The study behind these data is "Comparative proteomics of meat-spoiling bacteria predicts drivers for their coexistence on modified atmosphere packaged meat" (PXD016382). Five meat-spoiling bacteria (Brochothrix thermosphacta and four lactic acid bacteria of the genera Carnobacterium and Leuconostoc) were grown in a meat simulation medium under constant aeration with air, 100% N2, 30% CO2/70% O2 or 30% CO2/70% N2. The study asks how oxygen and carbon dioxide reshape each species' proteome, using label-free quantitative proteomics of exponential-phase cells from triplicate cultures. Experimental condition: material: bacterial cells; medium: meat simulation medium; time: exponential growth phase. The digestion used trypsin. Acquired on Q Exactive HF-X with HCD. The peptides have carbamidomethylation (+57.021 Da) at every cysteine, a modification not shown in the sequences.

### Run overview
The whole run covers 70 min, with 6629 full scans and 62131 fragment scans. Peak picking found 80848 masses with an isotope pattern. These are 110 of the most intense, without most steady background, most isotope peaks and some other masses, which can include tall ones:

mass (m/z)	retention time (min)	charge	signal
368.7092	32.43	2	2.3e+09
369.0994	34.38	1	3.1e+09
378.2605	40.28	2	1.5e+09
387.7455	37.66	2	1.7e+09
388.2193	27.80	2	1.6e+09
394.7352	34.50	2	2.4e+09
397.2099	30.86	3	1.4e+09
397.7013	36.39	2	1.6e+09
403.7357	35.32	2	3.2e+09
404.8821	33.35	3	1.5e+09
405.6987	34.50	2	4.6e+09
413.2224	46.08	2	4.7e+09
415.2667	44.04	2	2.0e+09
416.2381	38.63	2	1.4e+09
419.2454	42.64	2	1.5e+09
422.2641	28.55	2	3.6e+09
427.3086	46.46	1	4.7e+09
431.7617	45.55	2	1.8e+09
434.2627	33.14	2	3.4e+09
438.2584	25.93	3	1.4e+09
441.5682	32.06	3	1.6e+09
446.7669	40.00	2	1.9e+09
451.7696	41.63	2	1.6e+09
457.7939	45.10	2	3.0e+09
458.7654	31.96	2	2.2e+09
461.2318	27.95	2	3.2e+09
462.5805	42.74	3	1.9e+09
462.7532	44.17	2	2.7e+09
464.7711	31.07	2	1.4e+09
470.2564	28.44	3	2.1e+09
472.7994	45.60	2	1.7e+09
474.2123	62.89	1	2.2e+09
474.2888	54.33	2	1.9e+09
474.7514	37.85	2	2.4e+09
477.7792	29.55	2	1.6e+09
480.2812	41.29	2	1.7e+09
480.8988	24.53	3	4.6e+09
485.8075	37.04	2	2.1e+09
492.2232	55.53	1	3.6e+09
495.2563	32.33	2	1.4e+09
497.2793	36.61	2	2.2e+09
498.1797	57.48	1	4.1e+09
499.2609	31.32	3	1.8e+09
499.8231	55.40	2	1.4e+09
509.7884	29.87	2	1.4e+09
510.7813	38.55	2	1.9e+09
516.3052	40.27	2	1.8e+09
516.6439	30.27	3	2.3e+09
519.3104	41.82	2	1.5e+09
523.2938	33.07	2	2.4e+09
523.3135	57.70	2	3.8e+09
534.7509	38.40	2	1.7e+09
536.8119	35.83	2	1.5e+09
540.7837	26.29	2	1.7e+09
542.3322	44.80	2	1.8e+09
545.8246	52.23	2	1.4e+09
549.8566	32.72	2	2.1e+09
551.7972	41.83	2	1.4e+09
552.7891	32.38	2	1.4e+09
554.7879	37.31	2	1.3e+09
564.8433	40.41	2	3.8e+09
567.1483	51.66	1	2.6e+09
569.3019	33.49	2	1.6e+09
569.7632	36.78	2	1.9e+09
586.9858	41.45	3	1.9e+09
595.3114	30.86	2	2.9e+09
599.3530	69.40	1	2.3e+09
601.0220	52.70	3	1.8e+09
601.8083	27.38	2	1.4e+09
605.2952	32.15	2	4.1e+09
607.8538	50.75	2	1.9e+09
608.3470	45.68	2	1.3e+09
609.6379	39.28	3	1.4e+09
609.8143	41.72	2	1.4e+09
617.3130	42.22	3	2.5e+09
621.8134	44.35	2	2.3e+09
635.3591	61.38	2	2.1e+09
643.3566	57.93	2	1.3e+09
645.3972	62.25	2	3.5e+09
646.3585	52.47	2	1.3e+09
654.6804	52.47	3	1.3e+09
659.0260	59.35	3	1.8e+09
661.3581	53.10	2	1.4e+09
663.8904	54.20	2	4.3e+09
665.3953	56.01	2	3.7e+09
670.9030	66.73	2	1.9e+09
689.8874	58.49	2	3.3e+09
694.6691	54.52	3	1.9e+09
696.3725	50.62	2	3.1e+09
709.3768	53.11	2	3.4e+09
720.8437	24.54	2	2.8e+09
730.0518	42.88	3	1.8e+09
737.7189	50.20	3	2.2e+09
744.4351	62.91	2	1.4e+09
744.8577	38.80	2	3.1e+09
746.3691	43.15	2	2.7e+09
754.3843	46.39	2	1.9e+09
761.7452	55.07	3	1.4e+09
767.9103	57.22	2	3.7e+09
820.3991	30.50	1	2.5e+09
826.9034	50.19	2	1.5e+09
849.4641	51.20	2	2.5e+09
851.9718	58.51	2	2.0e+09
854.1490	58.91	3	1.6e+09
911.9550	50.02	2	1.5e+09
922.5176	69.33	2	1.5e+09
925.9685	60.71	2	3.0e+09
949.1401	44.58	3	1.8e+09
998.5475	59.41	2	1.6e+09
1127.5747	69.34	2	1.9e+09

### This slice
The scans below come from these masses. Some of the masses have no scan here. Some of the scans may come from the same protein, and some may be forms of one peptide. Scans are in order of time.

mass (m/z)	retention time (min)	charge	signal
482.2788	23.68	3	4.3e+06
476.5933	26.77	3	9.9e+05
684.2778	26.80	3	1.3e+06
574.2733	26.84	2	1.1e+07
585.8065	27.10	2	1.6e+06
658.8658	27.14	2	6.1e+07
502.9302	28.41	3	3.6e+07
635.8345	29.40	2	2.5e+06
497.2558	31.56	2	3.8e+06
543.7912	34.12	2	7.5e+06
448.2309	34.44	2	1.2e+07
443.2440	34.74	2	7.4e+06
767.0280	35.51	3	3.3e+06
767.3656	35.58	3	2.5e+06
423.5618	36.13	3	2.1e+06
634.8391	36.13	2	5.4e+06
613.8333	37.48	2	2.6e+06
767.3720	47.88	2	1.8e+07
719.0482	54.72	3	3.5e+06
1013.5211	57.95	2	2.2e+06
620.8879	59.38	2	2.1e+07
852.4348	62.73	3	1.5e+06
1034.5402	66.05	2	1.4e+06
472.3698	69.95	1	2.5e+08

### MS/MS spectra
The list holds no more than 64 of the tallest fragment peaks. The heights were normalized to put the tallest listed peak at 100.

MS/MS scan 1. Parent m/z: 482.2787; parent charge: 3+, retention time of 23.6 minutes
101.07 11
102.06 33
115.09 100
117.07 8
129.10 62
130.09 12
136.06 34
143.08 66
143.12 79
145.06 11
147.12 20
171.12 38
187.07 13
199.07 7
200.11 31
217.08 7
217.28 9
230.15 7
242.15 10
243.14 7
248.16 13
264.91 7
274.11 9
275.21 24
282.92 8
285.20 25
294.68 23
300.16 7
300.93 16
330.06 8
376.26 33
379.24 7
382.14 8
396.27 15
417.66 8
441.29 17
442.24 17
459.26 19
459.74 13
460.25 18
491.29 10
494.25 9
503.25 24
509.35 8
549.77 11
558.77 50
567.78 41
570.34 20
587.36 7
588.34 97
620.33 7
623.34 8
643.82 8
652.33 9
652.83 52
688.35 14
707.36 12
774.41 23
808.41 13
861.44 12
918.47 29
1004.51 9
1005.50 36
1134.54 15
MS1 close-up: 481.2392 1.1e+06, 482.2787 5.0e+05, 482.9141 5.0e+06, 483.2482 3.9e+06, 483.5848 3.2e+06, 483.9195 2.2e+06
Assigned peaks:
147.12 y1+
275.21 y2+
620.33 y5+
707.36 y6+
808.41 y7+
623.34 y11++
396.27 b4+
509.35 b5+
129.10 y1-H2O+
130.09 y1-NH3+
918.47 y8-H2O+
459.74 y8-H2O++
379.24 b4-NH3+
101.07 immonium Q
102.06 immonium E
Interpretation: KAPVLQTSTEDKK
Match probability: 0.90
Runners-up: none found
From: NlpC/P60 family protein (RAK27_03750, A0AAW9JR37)

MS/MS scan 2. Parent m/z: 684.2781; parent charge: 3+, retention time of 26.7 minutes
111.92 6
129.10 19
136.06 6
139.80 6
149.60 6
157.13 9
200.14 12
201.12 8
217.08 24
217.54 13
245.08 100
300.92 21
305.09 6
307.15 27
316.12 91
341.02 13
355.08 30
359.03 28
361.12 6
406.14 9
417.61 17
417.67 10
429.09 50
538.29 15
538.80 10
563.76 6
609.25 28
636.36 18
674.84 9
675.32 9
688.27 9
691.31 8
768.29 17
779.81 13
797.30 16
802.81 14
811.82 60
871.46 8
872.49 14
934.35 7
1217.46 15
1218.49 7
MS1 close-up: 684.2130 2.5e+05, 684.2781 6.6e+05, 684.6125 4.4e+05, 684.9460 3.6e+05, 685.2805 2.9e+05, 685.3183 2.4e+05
Assigned peaks:
307.15 y2+
797.30 y7+
934.35 y8+
1217.46 y11+
609.25 y11++
688.27 y13++
768.29 y14++
811.82 y15++
245.08 b2+
316.12 b3+
129.10 y1-H2O+
779.81 y15-CH4SO++
802.81 y15-H2O++
217.08 a2+
201.12 int(IS)
305.09 int(SCG)
406.14 int(SCGT)
Interpretation: DEAISCGTPDAHGGNM[Oxidation]DCK
Match probability: 0.99
Runners-up: none found
From: Acetamidase/formamidase family protein (RAK27_07005, A0AAW9JT11)

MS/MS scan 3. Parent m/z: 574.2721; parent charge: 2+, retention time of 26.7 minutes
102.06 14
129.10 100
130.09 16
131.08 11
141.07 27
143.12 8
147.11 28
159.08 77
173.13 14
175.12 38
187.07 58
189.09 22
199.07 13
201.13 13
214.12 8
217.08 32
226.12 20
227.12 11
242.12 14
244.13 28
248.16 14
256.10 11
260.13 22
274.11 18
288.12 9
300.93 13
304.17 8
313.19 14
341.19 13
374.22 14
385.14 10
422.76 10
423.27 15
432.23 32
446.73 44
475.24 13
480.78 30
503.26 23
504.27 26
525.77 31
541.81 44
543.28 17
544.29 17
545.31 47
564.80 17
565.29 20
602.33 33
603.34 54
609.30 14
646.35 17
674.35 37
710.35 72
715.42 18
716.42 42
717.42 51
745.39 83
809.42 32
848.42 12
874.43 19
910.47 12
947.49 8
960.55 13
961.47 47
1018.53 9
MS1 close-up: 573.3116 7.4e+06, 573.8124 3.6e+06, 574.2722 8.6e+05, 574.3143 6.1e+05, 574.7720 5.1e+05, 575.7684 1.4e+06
Assigned peaks:
175.12 y1+
304.17 y2+
432.23 y3+
545.31 y4+
674.35 y5+
745.39 y6+
874.43 y7+
961.47 y8+
187.07 b2+
274.11 b3+
256.10 b3-H2O+
385.14 b4-H2O+
159.08 a2+
288.12 int(SEA)
102.06 immonium E
Interpretation: GESEAEIQER
Match probability: 0.99
Runners-up: none found
From: BtpA/SgcQ family protein (RAK27_00275, A0AAW9JXK3)
Apparently also in the isolation window: GEDKLVEAQR (2+, m/z 572.81): y3+ 374.22, y4+ 503.26, b5+ 543.28, y5+ 602.33, y6+ 715.42

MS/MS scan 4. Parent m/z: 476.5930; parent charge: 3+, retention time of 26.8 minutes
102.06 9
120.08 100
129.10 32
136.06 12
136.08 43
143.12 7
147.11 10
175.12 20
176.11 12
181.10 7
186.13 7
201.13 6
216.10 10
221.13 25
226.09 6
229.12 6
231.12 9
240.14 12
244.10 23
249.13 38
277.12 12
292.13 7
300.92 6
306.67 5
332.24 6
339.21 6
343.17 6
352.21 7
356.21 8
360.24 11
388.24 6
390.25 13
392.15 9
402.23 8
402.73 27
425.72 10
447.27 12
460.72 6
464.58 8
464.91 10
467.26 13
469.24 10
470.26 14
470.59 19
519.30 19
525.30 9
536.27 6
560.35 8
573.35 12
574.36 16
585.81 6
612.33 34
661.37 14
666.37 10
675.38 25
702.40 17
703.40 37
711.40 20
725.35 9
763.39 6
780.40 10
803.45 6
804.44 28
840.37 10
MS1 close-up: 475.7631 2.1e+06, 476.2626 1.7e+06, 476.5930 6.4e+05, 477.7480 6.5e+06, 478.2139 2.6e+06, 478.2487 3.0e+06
Assigned peaks:
175.12 y1+
390.25 y3+
666.37 y5+
780.40 y6+
536.27 y8++
585.81 y9++
519.30 b4+
763.39 y6-NH3+
240.14 b2-NH3+
339.21 b3-NH3+
470.26 precursor-H2O+++
470.59 precursor-NH3+++
102.06 immonium E
120.08 immonium F
136.08 immonium Y
Interpretation: QKVYQNFESKR picked at isotope +1
Match probability: 0.95
Runners-up: none found
From: MgtC/SapB family protein (RAK27_15490, A0AAW9JWP9)

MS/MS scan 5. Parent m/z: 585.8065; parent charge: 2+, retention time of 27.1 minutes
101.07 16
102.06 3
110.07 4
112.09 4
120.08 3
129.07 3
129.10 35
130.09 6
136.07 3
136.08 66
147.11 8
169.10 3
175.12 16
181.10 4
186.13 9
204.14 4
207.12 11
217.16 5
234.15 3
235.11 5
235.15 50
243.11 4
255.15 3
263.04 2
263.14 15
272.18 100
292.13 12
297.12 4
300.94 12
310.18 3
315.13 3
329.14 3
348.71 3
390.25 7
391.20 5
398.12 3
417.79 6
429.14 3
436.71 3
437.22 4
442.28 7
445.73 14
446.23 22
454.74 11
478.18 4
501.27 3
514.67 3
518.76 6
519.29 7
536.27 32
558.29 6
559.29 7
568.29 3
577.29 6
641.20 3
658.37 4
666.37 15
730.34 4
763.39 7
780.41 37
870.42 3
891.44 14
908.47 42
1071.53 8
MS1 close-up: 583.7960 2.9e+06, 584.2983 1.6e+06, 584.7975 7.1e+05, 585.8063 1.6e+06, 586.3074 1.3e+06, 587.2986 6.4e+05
Assigned peaks:
175.12 y1+
390.25 y3+
519.29 y4+
666.37 y5+
780.41 y6+
908.47 y7+
454.74 y7++
1071.53 y8+
536.27 y8++
263.14 b2+
391.20 b3+
763.39 y6-NH3+
891.44 y7-NH3+
445.73 y7-H2O++
446.23 y7-NH3++
235.15 a2+
577.29 precursor-NH3++
243.11 int(QN)
292.13 int(YQ)
101.07 immonium Q
102.06 immonium E
112.09 immonium R-NH3
120.08 immonium F
136.08 immonium Y
Interpretation: VYQNFESKR
Match probability: 0.99
Runners-up: none found
From: MgtC/SapB family protein (RAK27_15490, A0AAW9JWP9)

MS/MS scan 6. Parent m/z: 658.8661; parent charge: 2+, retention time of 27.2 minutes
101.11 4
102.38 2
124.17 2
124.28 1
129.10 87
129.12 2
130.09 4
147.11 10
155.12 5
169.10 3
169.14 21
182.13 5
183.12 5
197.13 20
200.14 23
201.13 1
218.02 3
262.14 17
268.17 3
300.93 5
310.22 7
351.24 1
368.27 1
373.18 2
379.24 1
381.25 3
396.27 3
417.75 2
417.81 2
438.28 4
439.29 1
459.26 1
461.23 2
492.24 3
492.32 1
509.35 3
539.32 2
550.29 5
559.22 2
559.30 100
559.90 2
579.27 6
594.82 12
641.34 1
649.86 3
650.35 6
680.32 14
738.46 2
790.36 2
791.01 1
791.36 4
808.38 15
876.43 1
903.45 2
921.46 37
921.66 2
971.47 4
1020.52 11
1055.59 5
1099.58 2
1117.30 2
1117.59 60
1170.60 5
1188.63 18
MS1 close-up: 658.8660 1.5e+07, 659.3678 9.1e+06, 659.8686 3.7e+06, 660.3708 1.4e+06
Against scan 1, the neutral mass is about 128.10 Da lighter. The peaks in common include that scan's b4+, b5+ and y1+. Moved by the same mass, divided by the ion's charge: scan 1's y5+ to 492.24 (y4+ here), y6+ to 579.27 (y5+ here), y7+ to 680.32 (y6+ here), y11++ to 559.30 (y10++ here).
Assigned peaks:
147.11 y1+
262.14 y2+
492.24 y4+
579.27 y5+
680.32 y6+
808.38 y7+
921.46 y8+
461.23 y8++
1117.59 y10+
559.30 y10++
1188.63 y11+
594.82 y11++
200.14 b2+
396.27 b4+
509.35 b5+
738.46 b7+
1055.59 b10+
129.10 y1-H2O+
130.09 y1-NH3+
373.18 y3-H2O+
791.36 y7-NH3+
903.45 y8-H2O+
1099.58 y10-H2O+
550.29 y10-H2O++
182.13 b2-H2O+
183.12 b2-NH3+
379.24 b4-NH3+
101.11 a1+
368.27 a4+
649.86 precursor-H2O++
650.35 precursor-NH3++
169.10 int(AP)
169.14 int(PV-CO)
197.13 int(PV)
268.17 int(APV)
310.22 int(PVL)
381.25 int(APVL)
438.28 int(PVLQ)
539.32 int(PVLQT)
Interpretation: KAPVLQTSTEDK
Match probability: 0.99
Runners-up: none found
From: NlpC/P60 family protein (RAK27_03750, A0AAW9JR37)

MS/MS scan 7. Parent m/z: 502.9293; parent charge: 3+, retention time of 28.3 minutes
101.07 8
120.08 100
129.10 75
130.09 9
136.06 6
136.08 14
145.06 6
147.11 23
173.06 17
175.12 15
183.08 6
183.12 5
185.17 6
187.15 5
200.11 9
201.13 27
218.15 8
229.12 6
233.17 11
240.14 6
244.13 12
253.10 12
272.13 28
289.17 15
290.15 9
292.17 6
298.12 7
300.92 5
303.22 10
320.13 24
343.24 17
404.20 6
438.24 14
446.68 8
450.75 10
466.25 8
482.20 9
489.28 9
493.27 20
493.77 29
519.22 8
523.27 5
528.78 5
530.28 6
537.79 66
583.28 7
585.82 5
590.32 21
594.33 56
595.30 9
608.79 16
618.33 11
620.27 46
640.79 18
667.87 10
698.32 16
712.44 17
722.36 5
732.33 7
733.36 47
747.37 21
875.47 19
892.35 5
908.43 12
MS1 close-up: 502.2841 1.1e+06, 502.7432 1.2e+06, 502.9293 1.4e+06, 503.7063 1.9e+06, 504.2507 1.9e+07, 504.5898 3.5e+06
Assigned peaks:
147.11 y1+
303.22 y2+
489.28 y4+
618.33 y5+
747.37 y6+
875.47 y7+
438.24 y7++
537.79 y9++
594.33 y10++
667.87 y11++
173.06 b2+
320.13 b3+
129.10 y1-H2O+
130.09 y1-NH3+
528.78 y9-H2O++
585.82 y10-NH3++
145.06 a2+
101.07 immonium Q
120.08 immonium F
Interpretation: DGFIAQKEEADRK
Match probability: 0.99
Runners-up: none found
From: NlpC/P60 family protein (RAK27_03750, A0AAW9JR37)

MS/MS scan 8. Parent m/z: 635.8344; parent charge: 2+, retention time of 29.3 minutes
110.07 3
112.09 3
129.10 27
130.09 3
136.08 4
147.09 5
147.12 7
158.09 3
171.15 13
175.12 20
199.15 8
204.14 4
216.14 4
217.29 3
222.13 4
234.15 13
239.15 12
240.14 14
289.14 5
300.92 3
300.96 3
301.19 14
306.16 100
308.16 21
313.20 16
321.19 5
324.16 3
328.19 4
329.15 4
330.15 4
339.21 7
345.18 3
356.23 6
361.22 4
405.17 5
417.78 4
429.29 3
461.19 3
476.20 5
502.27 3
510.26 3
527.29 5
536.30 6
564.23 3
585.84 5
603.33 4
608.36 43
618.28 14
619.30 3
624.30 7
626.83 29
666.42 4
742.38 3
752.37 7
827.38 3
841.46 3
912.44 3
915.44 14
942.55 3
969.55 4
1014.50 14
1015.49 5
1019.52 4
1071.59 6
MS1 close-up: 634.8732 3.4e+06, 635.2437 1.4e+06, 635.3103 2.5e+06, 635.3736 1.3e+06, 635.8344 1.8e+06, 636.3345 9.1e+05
Assigned peaks:
147.12 y1+
234.15 y2+
510.26 y4+
624.30 y5+
752.37 y6+
915.44 y7+
1014.50 y8+
356.23 b3+
129.10 y1-H2O+
130.09 y1-NH3+
216.14 y2-H2O+
345.18 y3-H2O+
239.15 b2-H2O+
240.14 b2-NH3+
339.21 b3-NH3+
502.27 b4-NH3+
1019.52 b8-H2O+
626.83 precursor-H2O++
136.08 immonium Y
Interpretation: QKVYQNFESK
Match probability: 0.99
Runners-up: none found
From: MgtC/SapB family protein (RAK27_15490, A0AAW9JWP9)
Apparently also in the isolation window: VVEFQHVKPGK (2+, m/z 634.37): b2+ 199.15, y2+ 204.14, y3+ 301.19, b3+ 328.19, y4+ 429.29, b5+ 603.33

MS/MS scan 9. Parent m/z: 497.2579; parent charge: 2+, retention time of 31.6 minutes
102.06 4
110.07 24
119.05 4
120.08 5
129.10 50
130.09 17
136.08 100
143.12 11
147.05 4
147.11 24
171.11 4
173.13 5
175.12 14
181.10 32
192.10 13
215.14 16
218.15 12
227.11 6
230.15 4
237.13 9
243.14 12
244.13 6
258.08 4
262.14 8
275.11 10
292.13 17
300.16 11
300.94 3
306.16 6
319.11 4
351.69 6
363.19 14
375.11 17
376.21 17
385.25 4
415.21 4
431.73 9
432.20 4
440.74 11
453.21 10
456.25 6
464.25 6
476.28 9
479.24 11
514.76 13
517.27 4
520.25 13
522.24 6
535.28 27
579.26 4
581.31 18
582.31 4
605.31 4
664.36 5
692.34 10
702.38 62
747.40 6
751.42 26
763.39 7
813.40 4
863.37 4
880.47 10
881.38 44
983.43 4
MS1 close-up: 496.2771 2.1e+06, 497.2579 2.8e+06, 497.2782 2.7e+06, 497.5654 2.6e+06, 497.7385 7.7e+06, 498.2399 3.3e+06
Assigned peaks:
147.11 y1+
363.19 y3+
476.28 y4+
702.38 y6+
351.69 y6++
292.13 b2+
129.10 y1-H2O+
130.09 y1-NH3+
813.40 y7-NH3+
275.11 b2-NH3+
102.06 immonium E
136.08 immonium Y
Interpretation: YQPELSEK
Match probability: 0.90
Runners-up: none found
From: BtpA/SgcQ family protein (RAK27_00275, A0AAW9JXK3)
Apparently also in the isolation window: LEGIKYDR (2+, m/z 497.28): y1+ 175.12, b2+ 243.14, b3+ 300.16, y3+ 453.21, y4+ 581.31, y6+ 751.42, y7+ 880.47

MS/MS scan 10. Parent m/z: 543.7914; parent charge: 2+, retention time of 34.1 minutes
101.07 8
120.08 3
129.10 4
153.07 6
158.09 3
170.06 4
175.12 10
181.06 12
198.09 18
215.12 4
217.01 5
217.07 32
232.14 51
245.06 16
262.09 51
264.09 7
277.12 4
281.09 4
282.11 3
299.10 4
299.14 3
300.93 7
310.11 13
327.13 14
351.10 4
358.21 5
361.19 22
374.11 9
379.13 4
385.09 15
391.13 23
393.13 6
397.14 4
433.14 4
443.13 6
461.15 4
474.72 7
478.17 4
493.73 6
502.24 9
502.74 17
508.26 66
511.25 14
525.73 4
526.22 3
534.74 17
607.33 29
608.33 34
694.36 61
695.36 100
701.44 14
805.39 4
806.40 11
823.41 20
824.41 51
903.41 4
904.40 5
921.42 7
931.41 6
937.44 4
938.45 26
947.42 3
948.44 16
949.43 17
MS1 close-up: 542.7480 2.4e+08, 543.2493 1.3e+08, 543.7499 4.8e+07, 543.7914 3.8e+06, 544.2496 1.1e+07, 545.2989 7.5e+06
Assigned peaks:
358.21 y3+
129.10 y1-H2O+
Interpretation: ICQIVDPNK
Match probability: 0.60
Runners-up: none found
From: Acetamidase/formamidase family protein (RAK27_07005, A0AAW9JT11), if the peptide is right

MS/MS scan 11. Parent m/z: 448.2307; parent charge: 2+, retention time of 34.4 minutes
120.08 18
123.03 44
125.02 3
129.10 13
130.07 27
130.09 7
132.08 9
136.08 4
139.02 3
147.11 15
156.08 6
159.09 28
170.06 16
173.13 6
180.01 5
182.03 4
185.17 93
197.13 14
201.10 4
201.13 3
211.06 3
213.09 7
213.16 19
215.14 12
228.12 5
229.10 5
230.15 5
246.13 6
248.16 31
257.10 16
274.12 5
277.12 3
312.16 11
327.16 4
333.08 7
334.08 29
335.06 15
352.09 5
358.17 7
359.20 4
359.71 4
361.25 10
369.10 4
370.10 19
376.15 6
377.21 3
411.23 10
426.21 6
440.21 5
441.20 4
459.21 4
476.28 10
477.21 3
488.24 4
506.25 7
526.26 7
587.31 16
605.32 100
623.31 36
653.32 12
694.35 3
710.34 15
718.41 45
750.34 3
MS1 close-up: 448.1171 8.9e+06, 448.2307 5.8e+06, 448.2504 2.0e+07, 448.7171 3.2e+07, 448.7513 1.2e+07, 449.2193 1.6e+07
Assigned peaks:
147.11 y1+
248.16 y2+
377.21 y3+
506.25 y4+
653.32 y5+
327.16 y5++
129.10 y1-H2O+
130.09 y1-NH3+
230.15 y2-H2O+
359.20 y3-H2O+
488.24 y4-H2O+
215.14 a2+
120.08 immonium F
Interpretation: EIFEETK
Match probability: 0.90
Runners-up: none found
From: MgtC/SapB family protein (RAK27_15490, A0AAW9JWP9)

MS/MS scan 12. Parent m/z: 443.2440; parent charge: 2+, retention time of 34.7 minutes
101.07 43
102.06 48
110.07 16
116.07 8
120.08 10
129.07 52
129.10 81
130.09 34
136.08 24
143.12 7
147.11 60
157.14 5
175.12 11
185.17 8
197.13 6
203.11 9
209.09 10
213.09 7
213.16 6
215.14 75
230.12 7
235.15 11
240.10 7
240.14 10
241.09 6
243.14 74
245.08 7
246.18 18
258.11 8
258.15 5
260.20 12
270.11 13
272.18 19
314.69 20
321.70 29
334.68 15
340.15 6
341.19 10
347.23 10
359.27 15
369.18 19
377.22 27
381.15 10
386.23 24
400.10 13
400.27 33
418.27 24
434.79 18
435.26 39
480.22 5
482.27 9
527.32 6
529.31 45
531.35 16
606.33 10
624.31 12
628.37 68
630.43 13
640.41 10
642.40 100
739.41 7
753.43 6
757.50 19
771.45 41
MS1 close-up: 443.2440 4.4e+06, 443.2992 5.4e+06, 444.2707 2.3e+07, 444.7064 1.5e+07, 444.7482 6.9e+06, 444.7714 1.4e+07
Assigned peaks:
147.11 y1+
260.20 y2+
359.27 y3+
314.69 y6++
129.07 b2+
258.11 b3+
129.10 y1-H2O+
130.09 y1-NH3+
739.41 y7-H2O+
240.10 b3-H2O+
101.07 a2+
230.12 a3+
270.11 int(PGD)
369.18 int(PGDV)
482.27 int(PGDVL)
102.06 immonium E
Interpretation: GAEPGDVLK
Match probability: 0.80
Runners-up: none found
From: Acetamidase/formamidase family protein (RAK27_07005, A0AAW9JT11), if the peptide is right

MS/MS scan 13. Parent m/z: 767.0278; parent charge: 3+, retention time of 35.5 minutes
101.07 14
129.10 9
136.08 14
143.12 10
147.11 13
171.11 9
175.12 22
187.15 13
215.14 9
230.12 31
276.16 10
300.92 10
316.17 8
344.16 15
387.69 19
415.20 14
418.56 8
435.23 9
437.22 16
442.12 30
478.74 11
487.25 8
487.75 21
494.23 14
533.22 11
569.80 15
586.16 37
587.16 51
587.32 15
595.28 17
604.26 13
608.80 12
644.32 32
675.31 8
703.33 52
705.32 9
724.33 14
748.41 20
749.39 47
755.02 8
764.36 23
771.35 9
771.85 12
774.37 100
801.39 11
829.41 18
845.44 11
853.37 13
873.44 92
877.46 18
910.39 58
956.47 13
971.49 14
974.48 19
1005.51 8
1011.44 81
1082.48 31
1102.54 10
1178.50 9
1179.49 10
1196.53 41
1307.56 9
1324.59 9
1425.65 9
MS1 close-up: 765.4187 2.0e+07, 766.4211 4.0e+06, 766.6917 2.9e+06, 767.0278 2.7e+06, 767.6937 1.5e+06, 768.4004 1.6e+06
Assigned peaks:
147.11 y1+
276.16 y2+
494.23 y4+
595.28 y5+
724.33 y6+
853.37 y7+
910.39 y8+
1011.44 y9+
1082.48 y10+
1196.53 y11+
1324.59 y12+
1425.65 y13+
533.22 b4+
604.26 b5+
703.33 b6+
774.37 b7+
387.69 b7++
873.44 b8+
437.22 b8++
974.48 b9+
487.75 b9++
1102.54 b10+
608.80 b11++
644.32 b12++
129.10 y1-H2O+
1178.50 y11-H2O+
1179.49 y11-NH3+
1307.56 y12-NH3+
956.47 b9-H2O+
478.74 b9-H2O++
845.44 a8+
143.12 int(AV-CO)
171.11 int(AV)
230.12 int(TQ)
344.16 int(TQN)
101.07 immonium Q
Interpretation: TRCDAVAVTQNATGEETSMEK picked at isotope +1
Match probability: 0.99
Runners-up: none found
From: BtpA/SgcQ family protein (RAK27_00275, A0AAW9JXK3)

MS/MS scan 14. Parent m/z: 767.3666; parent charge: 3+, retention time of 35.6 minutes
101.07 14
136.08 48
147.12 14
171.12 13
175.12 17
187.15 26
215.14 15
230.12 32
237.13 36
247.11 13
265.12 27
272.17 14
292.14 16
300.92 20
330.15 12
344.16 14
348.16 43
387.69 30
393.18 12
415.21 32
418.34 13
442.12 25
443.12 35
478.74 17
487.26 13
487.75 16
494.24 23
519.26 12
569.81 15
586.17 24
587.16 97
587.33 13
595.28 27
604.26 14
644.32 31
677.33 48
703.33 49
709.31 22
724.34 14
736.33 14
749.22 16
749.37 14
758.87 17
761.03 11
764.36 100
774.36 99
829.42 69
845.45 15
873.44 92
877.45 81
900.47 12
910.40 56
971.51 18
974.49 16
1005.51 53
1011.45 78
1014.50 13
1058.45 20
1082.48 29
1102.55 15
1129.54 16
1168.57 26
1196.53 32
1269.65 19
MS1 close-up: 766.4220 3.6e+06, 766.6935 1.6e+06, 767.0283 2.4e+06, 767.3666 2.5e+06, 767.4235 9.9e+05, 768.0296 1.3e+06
Assigned peaks:
147.12 y1+
494.24 y4+
595.28 y5+
724.34 y6+
910.40 y8+
1011.45 y9+
1082.48 y10+
1196.53 y11+
604.26 b5+
703.33 b6+
774.36 b7+
387.69 b7++
873.44 b8+
974.49 b9+
487.75 b9++
1102.55 b10+
644.32 b12++
478.74 b9-H2O++
761.03 precursor-NH3+++
230.12 int(ATG)
272.17 int(AVT)
344.16 int(TQN)
101.07 immonium Q
Interpretation: TRCDAVAVTQNATGEETSMEK picked at isotope +2
Match probability: 0.99
Runners-up: none found
From: BtpA/SgcQ family protein (RAK27_00275, A0AAW9JXK3)

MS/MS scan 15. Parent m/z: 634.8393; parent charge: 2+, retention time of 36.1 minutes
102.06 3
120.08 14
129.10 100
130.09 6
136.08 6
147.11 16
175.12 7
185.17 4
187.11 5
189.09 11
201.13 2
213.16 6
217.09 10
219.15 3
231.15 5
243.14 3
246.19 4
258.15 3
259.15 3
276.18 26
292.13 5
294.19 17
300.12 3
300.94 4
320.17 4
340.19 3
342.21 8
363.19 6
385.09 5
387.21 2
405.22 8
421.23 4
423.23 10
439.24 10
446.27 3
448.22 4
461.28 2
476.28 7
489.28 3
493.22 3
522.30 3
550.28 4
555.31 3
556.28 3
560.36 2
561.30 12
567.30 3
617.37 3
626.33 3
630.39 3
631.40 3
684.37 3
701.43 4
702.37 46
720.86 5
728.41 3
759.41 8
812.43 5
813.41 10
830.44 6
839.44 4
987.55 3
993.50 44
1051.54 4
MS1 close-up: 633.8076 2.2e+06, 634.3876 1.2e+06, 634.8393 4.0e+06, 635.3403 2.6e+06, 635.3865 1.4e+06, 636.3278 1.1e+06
Against scan 9, the neutral mass is about 275.16 Da heavier. Shared peaks include scan 9's y1+, y3+, y4+ and y6+. Shifted by that mass: that scan's b2+ to 567.30 (b4+ here).
Assigned peaks:
147.11 y1+
363.19 y3+
476.28 y4+
702.37 y6+
830.44 y7+
561.30 y9++
276.18 b2+
439.24 b3+
567.30 b4+
129.10 y1-H2O+
130.09 y1-NH3+
258.15 y2-H2O+
684.37 y6-H2O+
812.43 y7-H2O+
813.41 y7-NH3+
259.15 b2-NH3+
421.23 b3-H2O+
626.33 precursor-NH3++
189.09 int(SE-CO)
201.13 int(LS)
217.09 int(SE)
243.14 int(EL)
292.13 int(YQ)
340.19 int(PEL)
102.06 immonium E
120.08 immonium F
136.08 immonium Y
Interpretation: FKYQPELSEK
Match probability: 0.99
Runners-up: none found
From: BtpA/SgcQ family protein (RAK27_00275, A0AAW9JXK3)

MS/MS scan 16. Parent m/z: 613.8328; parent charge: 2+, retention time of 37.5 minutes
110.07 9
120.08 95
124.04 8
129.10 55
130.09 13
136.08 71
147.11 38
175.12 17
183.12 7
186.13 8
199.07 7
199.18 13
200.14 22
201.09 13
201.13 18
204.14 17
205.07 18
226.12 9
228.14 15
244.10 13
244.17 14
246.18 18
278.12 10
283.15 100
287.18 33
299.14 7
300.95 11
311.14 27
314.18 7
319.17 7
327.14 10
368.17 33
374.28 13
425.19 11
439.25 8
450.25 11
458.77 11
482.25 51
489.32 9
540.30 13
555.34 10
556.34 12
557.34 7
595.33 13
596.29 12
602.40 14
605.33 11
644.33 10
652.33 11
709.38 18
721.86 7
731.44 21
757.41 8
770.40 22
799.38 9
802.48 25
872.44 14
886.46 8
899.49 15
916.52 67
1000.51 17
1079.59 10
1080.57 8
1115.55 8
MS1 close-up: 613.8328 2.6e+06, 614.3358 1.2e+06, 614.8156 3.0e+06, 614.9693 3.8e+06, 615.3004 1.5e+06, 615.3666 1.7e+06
Assigned peaks:
147.11 y1+
246.18 y2+
374.28 y3+
489.32 y4+
602.40 y5+
731.44 y6+
802.48 y7+
916.52 y8+
458.77 y8++
1079.59 y9+
540.30 y9++
311.14 b2+
425.19 b3+
129.10 y1-H2O+
130.09 y1-NH3+
899.49 y8-NH3+
283.15 a2+
201.09 int(AE)
278.12 int(YN)
314.18 int(AEL)
120.08 immonium F
136.08 immonium Y
Interpretation: FYNAELDKVK
Match probability: 0.99
Runners-up: none found
From: Purine nucleoside phosphorylase DeoD-type (deoD, A0AAW9K0Y2)

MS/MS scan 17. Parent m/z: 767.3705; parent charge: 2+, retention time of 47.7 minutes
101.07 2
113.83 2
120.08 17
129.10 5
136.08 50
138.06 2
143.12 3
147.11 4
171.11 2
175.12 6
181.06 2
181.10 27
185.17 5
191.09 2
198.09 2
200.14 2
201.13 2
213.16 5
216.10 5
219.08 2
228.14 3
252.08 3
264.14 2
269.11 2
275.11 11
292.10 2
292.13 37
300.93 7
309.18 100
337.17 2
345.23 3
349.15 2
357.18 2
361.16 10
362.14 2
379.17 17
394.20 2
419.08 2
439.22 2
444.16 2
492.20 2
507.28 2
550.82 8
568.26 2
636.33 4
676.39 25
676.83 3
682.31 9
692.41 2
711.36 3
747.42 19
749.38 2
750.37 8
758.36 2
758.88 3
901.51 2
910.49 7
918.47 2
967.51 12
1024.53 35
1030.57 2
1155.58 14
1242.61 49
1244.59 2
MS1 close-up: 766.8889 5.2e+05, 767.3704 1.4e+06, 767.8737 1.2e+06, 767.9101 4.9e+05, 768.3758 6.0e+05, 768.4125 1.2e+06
Assigned peaks:
175.12 y1+
345.23 y3+
676.39 y6+
747.42 y7+
910.49 y8+
967.51 y9+
1024.53 y10+
1155.58 y11+
1242.61 y12+
292.13 b2+
379.17 b3+
676.83 y13-H2O++
275.11 b2-NH3+
361.16 b3-H2O+
362.14 b3-NH3+
492.20 b4-H2O+
264.14 a2+
758.36 precursor-H2O++
143.12 int(AV-CO)
171.11 int(AV)
191.09 int(SM-CO)
198.09 int(QS-H2O)
216.10 int(QS)
219.08 int(SM)
349.15 int(GGYA)
101.07 immonium Q
120.08 immonium F
136.08 immonium Y
Interpretation: YQSMGGYAPSFAVR
Match probability: 0.99
Runners-up: none found
From: NlpC/P60 family protein (RAK27_03750, A0AAW9JR37)

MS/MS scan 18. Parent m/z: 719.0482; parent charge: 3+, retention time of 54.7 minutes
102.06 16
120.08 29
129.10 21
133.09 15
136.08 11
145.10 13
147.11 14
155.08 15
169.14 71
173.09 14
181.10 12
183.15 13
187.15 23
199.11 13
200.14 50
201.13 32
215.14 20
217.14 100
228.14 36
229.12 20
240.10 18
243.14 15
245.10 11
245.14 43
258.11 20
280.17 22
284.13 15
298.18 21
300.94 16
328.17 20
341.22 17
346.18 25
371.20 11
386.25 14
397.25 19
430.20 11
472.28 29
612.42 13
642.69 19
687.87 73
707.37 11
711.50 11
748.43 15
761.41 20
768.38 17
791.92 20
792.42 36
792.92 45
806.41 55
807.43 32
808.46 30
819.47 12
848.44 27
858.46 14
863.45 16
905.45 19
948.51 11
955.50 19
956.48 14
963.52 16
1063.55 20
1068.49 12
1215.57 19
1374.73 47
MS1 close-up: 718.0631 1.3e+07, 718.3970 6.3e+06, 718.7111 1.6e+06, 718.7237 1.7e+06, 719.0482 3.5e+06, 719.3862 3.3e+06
Assigned peaks:
147.11 y1+
748.43 y7+
819.47 y8+
948.51 y9+
1063.55 y10+
1374.73 y13+
687.87 y13++
761.41 y14++
848.44 y16++
955.50 y18++
245.14 b2+
346.18 b3+
129.10 y1-H2O+
328.17 b3-H2O+
217.14 a2+
102.06 immonium E
120.08 immonium F
Interpretation: IMTISSFPTLDEASVDATKK picked at isotope +1
Match probability: 0.99
Runners-up: none found
From: Acetamidase/formamidase family protein (RAK27_07005, A0AAW9JT11)

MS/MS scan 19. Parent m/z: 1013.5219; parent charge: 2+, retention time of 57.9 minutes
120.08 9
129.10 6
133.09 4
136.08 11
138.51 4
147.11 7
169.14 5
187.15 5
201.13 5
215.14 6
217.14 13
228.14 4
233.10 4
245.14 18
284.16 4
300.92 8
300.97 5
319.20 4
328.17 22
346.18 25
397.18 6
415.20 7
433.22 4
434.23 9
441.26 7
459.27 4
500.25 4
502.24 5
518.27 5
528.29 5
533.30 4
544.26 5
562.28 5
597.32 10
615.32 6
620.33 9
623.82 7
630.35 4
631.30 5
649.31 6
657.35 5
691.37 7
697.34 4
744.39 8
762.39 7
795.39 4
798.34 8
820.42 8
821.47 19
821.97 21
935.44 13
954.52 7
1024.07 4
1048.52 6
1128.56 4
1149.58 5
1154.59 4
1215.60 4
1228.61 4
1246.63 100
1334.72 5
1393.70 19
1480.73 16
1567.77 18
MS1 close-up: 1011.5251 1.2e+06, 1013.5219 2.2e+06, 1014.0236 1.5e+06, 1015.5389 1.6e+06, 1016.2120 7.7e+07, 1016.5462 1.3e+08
Assigned peaks:
147.11 y1+
319.20 y3+
434.23 y4+
533.30 y5+
620.33 y6+
691.37 y7+
820.42 y8+
935.44 y9+
1048.52 y10+
1149.58 y11+
1246.63 y12+
623.82 y12++
1393.70 y13+
1480.73 y14+
1567.77 y15+
245.14 b2+
346.18 b3+
459.27 b4+
129.10 y1-H2O+
328.17 b3-H2O+
441.26 b4-H2O+
528.29 b5-H2O+
615.32 b6-H2O+
762.39 b7-H2O+
217.14 a2+
187.15 int(TI-CO)
201.13 int(IS)
215.14 int(TI)
233.10 int(MT)
433.22 int(MTIS)
120.08 immonium F
Interpretation: IMTISSFPTLDEASVDATK
Match probability: 0.99
Runners-up: none found
From: Acetamidase/formamidase family protein (RAK27_07005, A0AAW9JT11)

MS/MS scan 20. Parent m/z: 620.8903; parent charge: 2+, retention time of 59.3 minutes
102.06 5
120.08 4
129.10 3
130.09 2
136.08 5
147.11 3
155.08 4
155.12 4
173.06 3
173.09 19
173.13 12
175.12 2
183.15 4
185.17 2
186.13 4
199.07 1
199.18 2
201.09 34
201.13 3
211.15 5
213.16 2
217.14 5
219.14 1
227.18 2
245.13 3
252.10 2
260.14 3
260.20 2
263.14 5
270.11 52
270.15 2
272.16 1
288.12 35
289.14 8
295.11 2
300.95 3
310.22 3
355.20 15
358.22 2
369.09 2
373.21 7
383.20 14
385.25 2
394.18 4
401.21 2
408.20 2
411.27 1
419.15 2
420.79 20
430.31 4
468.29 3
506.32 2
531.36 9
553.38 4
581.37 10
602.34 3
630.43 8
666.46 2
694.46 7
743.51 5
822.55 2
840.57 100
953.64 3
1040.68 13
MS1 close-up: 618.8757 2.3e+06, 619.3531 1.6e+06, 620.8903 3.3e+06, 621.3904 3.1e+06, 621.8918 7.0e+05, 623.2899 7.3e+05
Assigned peaks:
147.11 y1+
260.20 y2+
430.31 y4+
531.36 y5+
630.43 y6+
743.51 y7+
840.57 y8+
420.79 y8++
953.64 y9+
1040.68 y10+
201.09 b2+
288.12 b3+
401.21 b4+
129.10 y1-H2O+
130.09 y1-NH3+
822.55 y8-H2O+
270.11 b3-H2O+
383.20 b4-H2O+
173.09 a2+
373.21 a4+
173.13 int(SI-CO)
183.15 int(IP-CO)
185.17 int(LV-CO)
199.18 int(LL-CO)
201.13 int(SI)
211.15 int(IP)
213.16 int(LV)
227.18 int(LL)
272.16 int(TGL)
310.22 int(PLV)
385.25 int(TGLL)
411.27 int(SIPL)
468.29 int(PLVTG)
581.37 int(PLVTGL)
102.06 immonium E
Interpretation: AESIPLVTGLLK
Match probability: 0.99
Runners-up: none found
From: MgtC/SapB family protein (RAK27_15490, A0AAW9JWP9)

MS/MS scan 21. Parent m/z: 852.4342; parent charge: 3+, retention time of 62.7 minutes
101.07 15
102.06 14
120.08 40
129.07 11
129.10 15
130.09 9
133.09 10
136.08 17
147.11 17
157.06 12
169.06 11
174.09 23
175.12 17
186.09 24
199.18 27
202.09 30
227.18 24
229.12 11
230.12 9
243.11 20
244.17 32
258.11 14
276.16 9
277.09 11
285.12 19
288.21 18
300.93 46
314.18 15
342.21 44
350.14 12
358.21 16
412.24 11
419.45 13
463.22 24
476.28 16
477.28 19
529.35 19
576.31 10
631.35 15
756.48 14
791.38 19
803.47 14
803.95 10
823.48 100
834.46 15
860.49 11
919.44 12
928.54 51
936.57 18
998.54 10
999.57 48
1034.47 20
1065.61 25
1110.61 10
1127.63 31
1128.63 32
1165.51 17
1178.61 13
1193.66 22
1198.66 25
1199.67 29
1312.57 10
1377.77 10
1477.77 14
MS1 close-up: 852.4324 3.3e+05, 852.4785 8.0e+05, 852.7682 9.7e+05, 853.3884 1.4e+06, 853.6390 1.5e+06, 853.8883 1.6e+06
Assigned peaks:
147.11 y1+
276.16 y2+
476.28 y4+
823.48 y7+
412.24 y7++
936.57 y8+
1065.61 y9+
1193.66 y10+
1377.77 y12+
803.47 y14++
202.09 b2+
129.10 y1-H2O+
130.09 y1-NH3+
285.12 b3-H2O+
174.09 a2+
101.07 immonium Q
102.06 immonium E
Interpretation: NSTEEM[Oxidation]ELVEALQEIPHITVEK
Match probability: 0.90
Runners-up: none found
From: MgtC/SapB family protein (RAK27_15490, A0AAW9JWP9)
Apparently also in the isolation window: LLDYAQAGDNIGALLR (2+, m/z 851.98): y1+ 175.12, b2+ 227.18, y2+ 288.21, y5+ 529.35, b5+ 576.31, y7+ 756.48, y10+ 999.57, y11+ 1127.63

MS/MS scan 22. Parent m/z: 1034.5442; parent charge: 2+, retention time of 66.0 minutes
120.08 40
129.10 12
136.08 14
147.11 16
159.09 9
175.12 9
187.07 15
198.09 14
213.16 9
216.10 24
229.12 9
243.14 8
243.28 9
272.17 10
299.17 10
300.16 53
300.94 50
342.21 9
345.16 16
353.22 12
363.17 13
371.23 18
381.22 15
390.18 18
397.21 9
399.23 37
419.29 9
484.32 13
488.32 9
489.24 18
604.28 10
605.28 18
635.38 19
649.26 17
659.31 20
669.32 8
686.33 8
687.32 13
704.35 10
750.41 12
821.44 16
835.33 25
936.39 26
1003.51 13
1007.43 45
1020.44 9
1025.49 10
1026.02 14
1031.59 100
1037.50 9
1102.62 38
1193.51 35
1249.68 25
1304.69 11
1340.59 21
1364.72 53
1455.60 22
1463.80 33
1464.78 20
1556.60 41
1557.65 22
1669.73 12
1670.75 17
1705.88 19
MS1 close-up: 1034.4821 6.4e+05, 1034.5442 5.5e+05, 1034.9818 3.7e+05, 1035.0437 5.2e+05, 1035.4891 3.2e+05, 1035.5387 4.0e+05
Assigned peaks:
147.11 y1+
488.32 y4+
635.38 y5+
750.41 y6+
821.44 y7+
1031.59 y9+
1102.62 y10+
1249.68 y11+
1364.72 y12+
1463.80 y13+
1705.88 y16+
216.10 b2+
363.17 b3+
605.28 b6+
704.35 b7+
1037.50 b10+
129.10 y1-H2O+
198.09 b2-H2O+
345.16 b3-H2O+
686.33 b7-H2O+
687.32 b7-NH3+
1020.44 b10-NH3+
1026.02 precursor-NH3++
342.21 int(DLL)
353.22 int(APIA)
390.18 int(FGGQ)
397.21 int(PIAD)
659.31 int(PIADFD)
120.08 immonium F
Interpretation: NTFGGQVDFAPIADFDLLK
Match probability: 0.90
Runners-up: none found
From: Purine nucleoside phosphorylase DeoD-type (deoD, A0AAW9K0Y2)
Apparently also in the isolation window: EGLVITDFWATWCGPCR (2+, m/z 1034.48): y1+ 175.12, b2+ 187.07, b3+ 300.16, b4+ 399.23, y5+ 649.26, y7+ 936.39, y8+ 1007.43, y9+ 1193.51, y13+ 1669.73

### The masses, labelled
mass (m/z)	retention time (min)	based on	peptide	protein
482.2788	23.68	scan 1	KAPVLQTSTEDKK	NlpC/P60 family protein (A0AAW9JR37)
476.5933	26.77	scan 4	QKVYQNFESKR picked at isotope +1	MgtC/SapB family protein (A0AAW9JWP9)
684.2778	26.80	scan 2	DEAISCGTPDAHGGNM[Oxidation]DCK	Acetamidase/formamidase family protein (A0AAW9JT11)
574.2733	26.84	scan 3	GESEAEIQER	BtpA/SgcQ family protein (A0AAW9JXK3)
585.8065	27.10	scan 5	VYQNFESKR	MgtC/SapB family protein (A0AAW9JWP9)
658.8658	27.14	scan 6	KAPVLQTSTEDK	NlpC/P60 family protein (A0AAW9JR37)
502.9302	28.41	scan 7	DGFIAQKEEADRK	NlpC/P60 family protein (A0AAW9JR37)
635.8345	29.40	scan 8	QKVYQNFESK	MgtC/SapB family protein (A0AAW9JWP9)
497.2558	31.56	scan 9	YQPELSEK	BtpA/SgcQ family protein (A0AAW9JXK3)
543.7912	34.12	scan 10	ICQIVDPNK (uncertain)	Acetamidase/formamidase family protein (A0AAW9JT11), if the peptide is right
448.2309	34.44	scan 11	EIFEETK	MgtC/SapB family protein (A0AAW9JWP9)
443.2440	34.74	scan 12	GAEPGDVLK (uncertain)	Acetamidase/formamidase family protein (A0AAW9JT11), if the peptide is right
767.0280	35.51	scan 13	TRCDAVAVTQNATGEETSMEK picked at isotope +1	BtpA/SgcQ family protein (A0AAW9JXK3)
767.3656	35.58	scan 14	TRCDAVAVTQNATGEETSMEK picked at isotope +2	BtpA/SgcQ family protein (A0AAW9JXK3)
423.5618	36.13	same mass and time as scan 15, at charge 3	FKYQPELSEK	BtpA/SgcQ family protein (A0AAW9JXK3)
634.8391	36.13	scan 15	FKYQPELSEK	BtpA/SgcQ family protein (A0AAW9JXK3)
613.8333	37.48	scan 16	FYNAELDKVK	deoD
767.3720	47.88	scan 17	YQSMGGYAPSFAVR	NlpC/P60 family protein (A0AAW9JR37)
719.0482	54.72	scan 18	IMTISSFPTLDEASVDATKK picked at isotope +1	Acetamidase/formamidase family protein (A0AAW9JT11)
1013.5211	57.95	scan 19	IMTISSFPTLDEASVDATK	Acetamidase/formamidase family protein (A0AAW9JT11)
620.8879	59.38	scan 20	AESIPLVTGLLK	MgtC/SapB family protein (A0AAW9JWP9)
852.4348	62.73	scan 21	NSTEEM[Oxidation]ELVEALQEIPHITVEK	MgtC/SapB family protein (A0AAW9JWP9)
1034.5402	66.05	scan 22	NTFGGQVDFAPIADFDLLK	deoD
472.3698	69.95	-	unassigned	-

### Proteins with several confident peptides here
- Scans 1, 6, 7 and 17: 4 peptides of NlpC/P60 family protein (RAK27_03750, A0AAW9JR37). These scans cover residues 215-227, 240-252 and 381-394 of its 397 residues.
- Scans 2, 18 and 19: 3 peptides of Acetamidase/formamidase family protein (RAK27_07005, A0AAW9JT11). These scans cover residues 141-159 and 226-245 of its 298 residues. Scans 10 and 12 may belong here too.
- Scans 3, 9, 13, 14 and 15: 4 peptides of BtpA/SgcQ family protein (RAK27_00275, A0AAW9JXK3). These scans cover residues 25-34, 139-148 and 159-179 of its 248 residues.
- Scans 4, 5, 8, 11, 20 and 21: 6 peptides of MgtC/SapB family protein (RAK27_15490, A0AAW9JWP9). These scans cover residues 157-168, 171-188 and 200-221 of its 223 residues.
- Scans 16 and 22: 2 peptides of Purine nucleoside phosphorylase DeoD-type (deoD, A0AAW9K0Y2). These scans cover residues 118-136 and 160-169 of its 236 residues.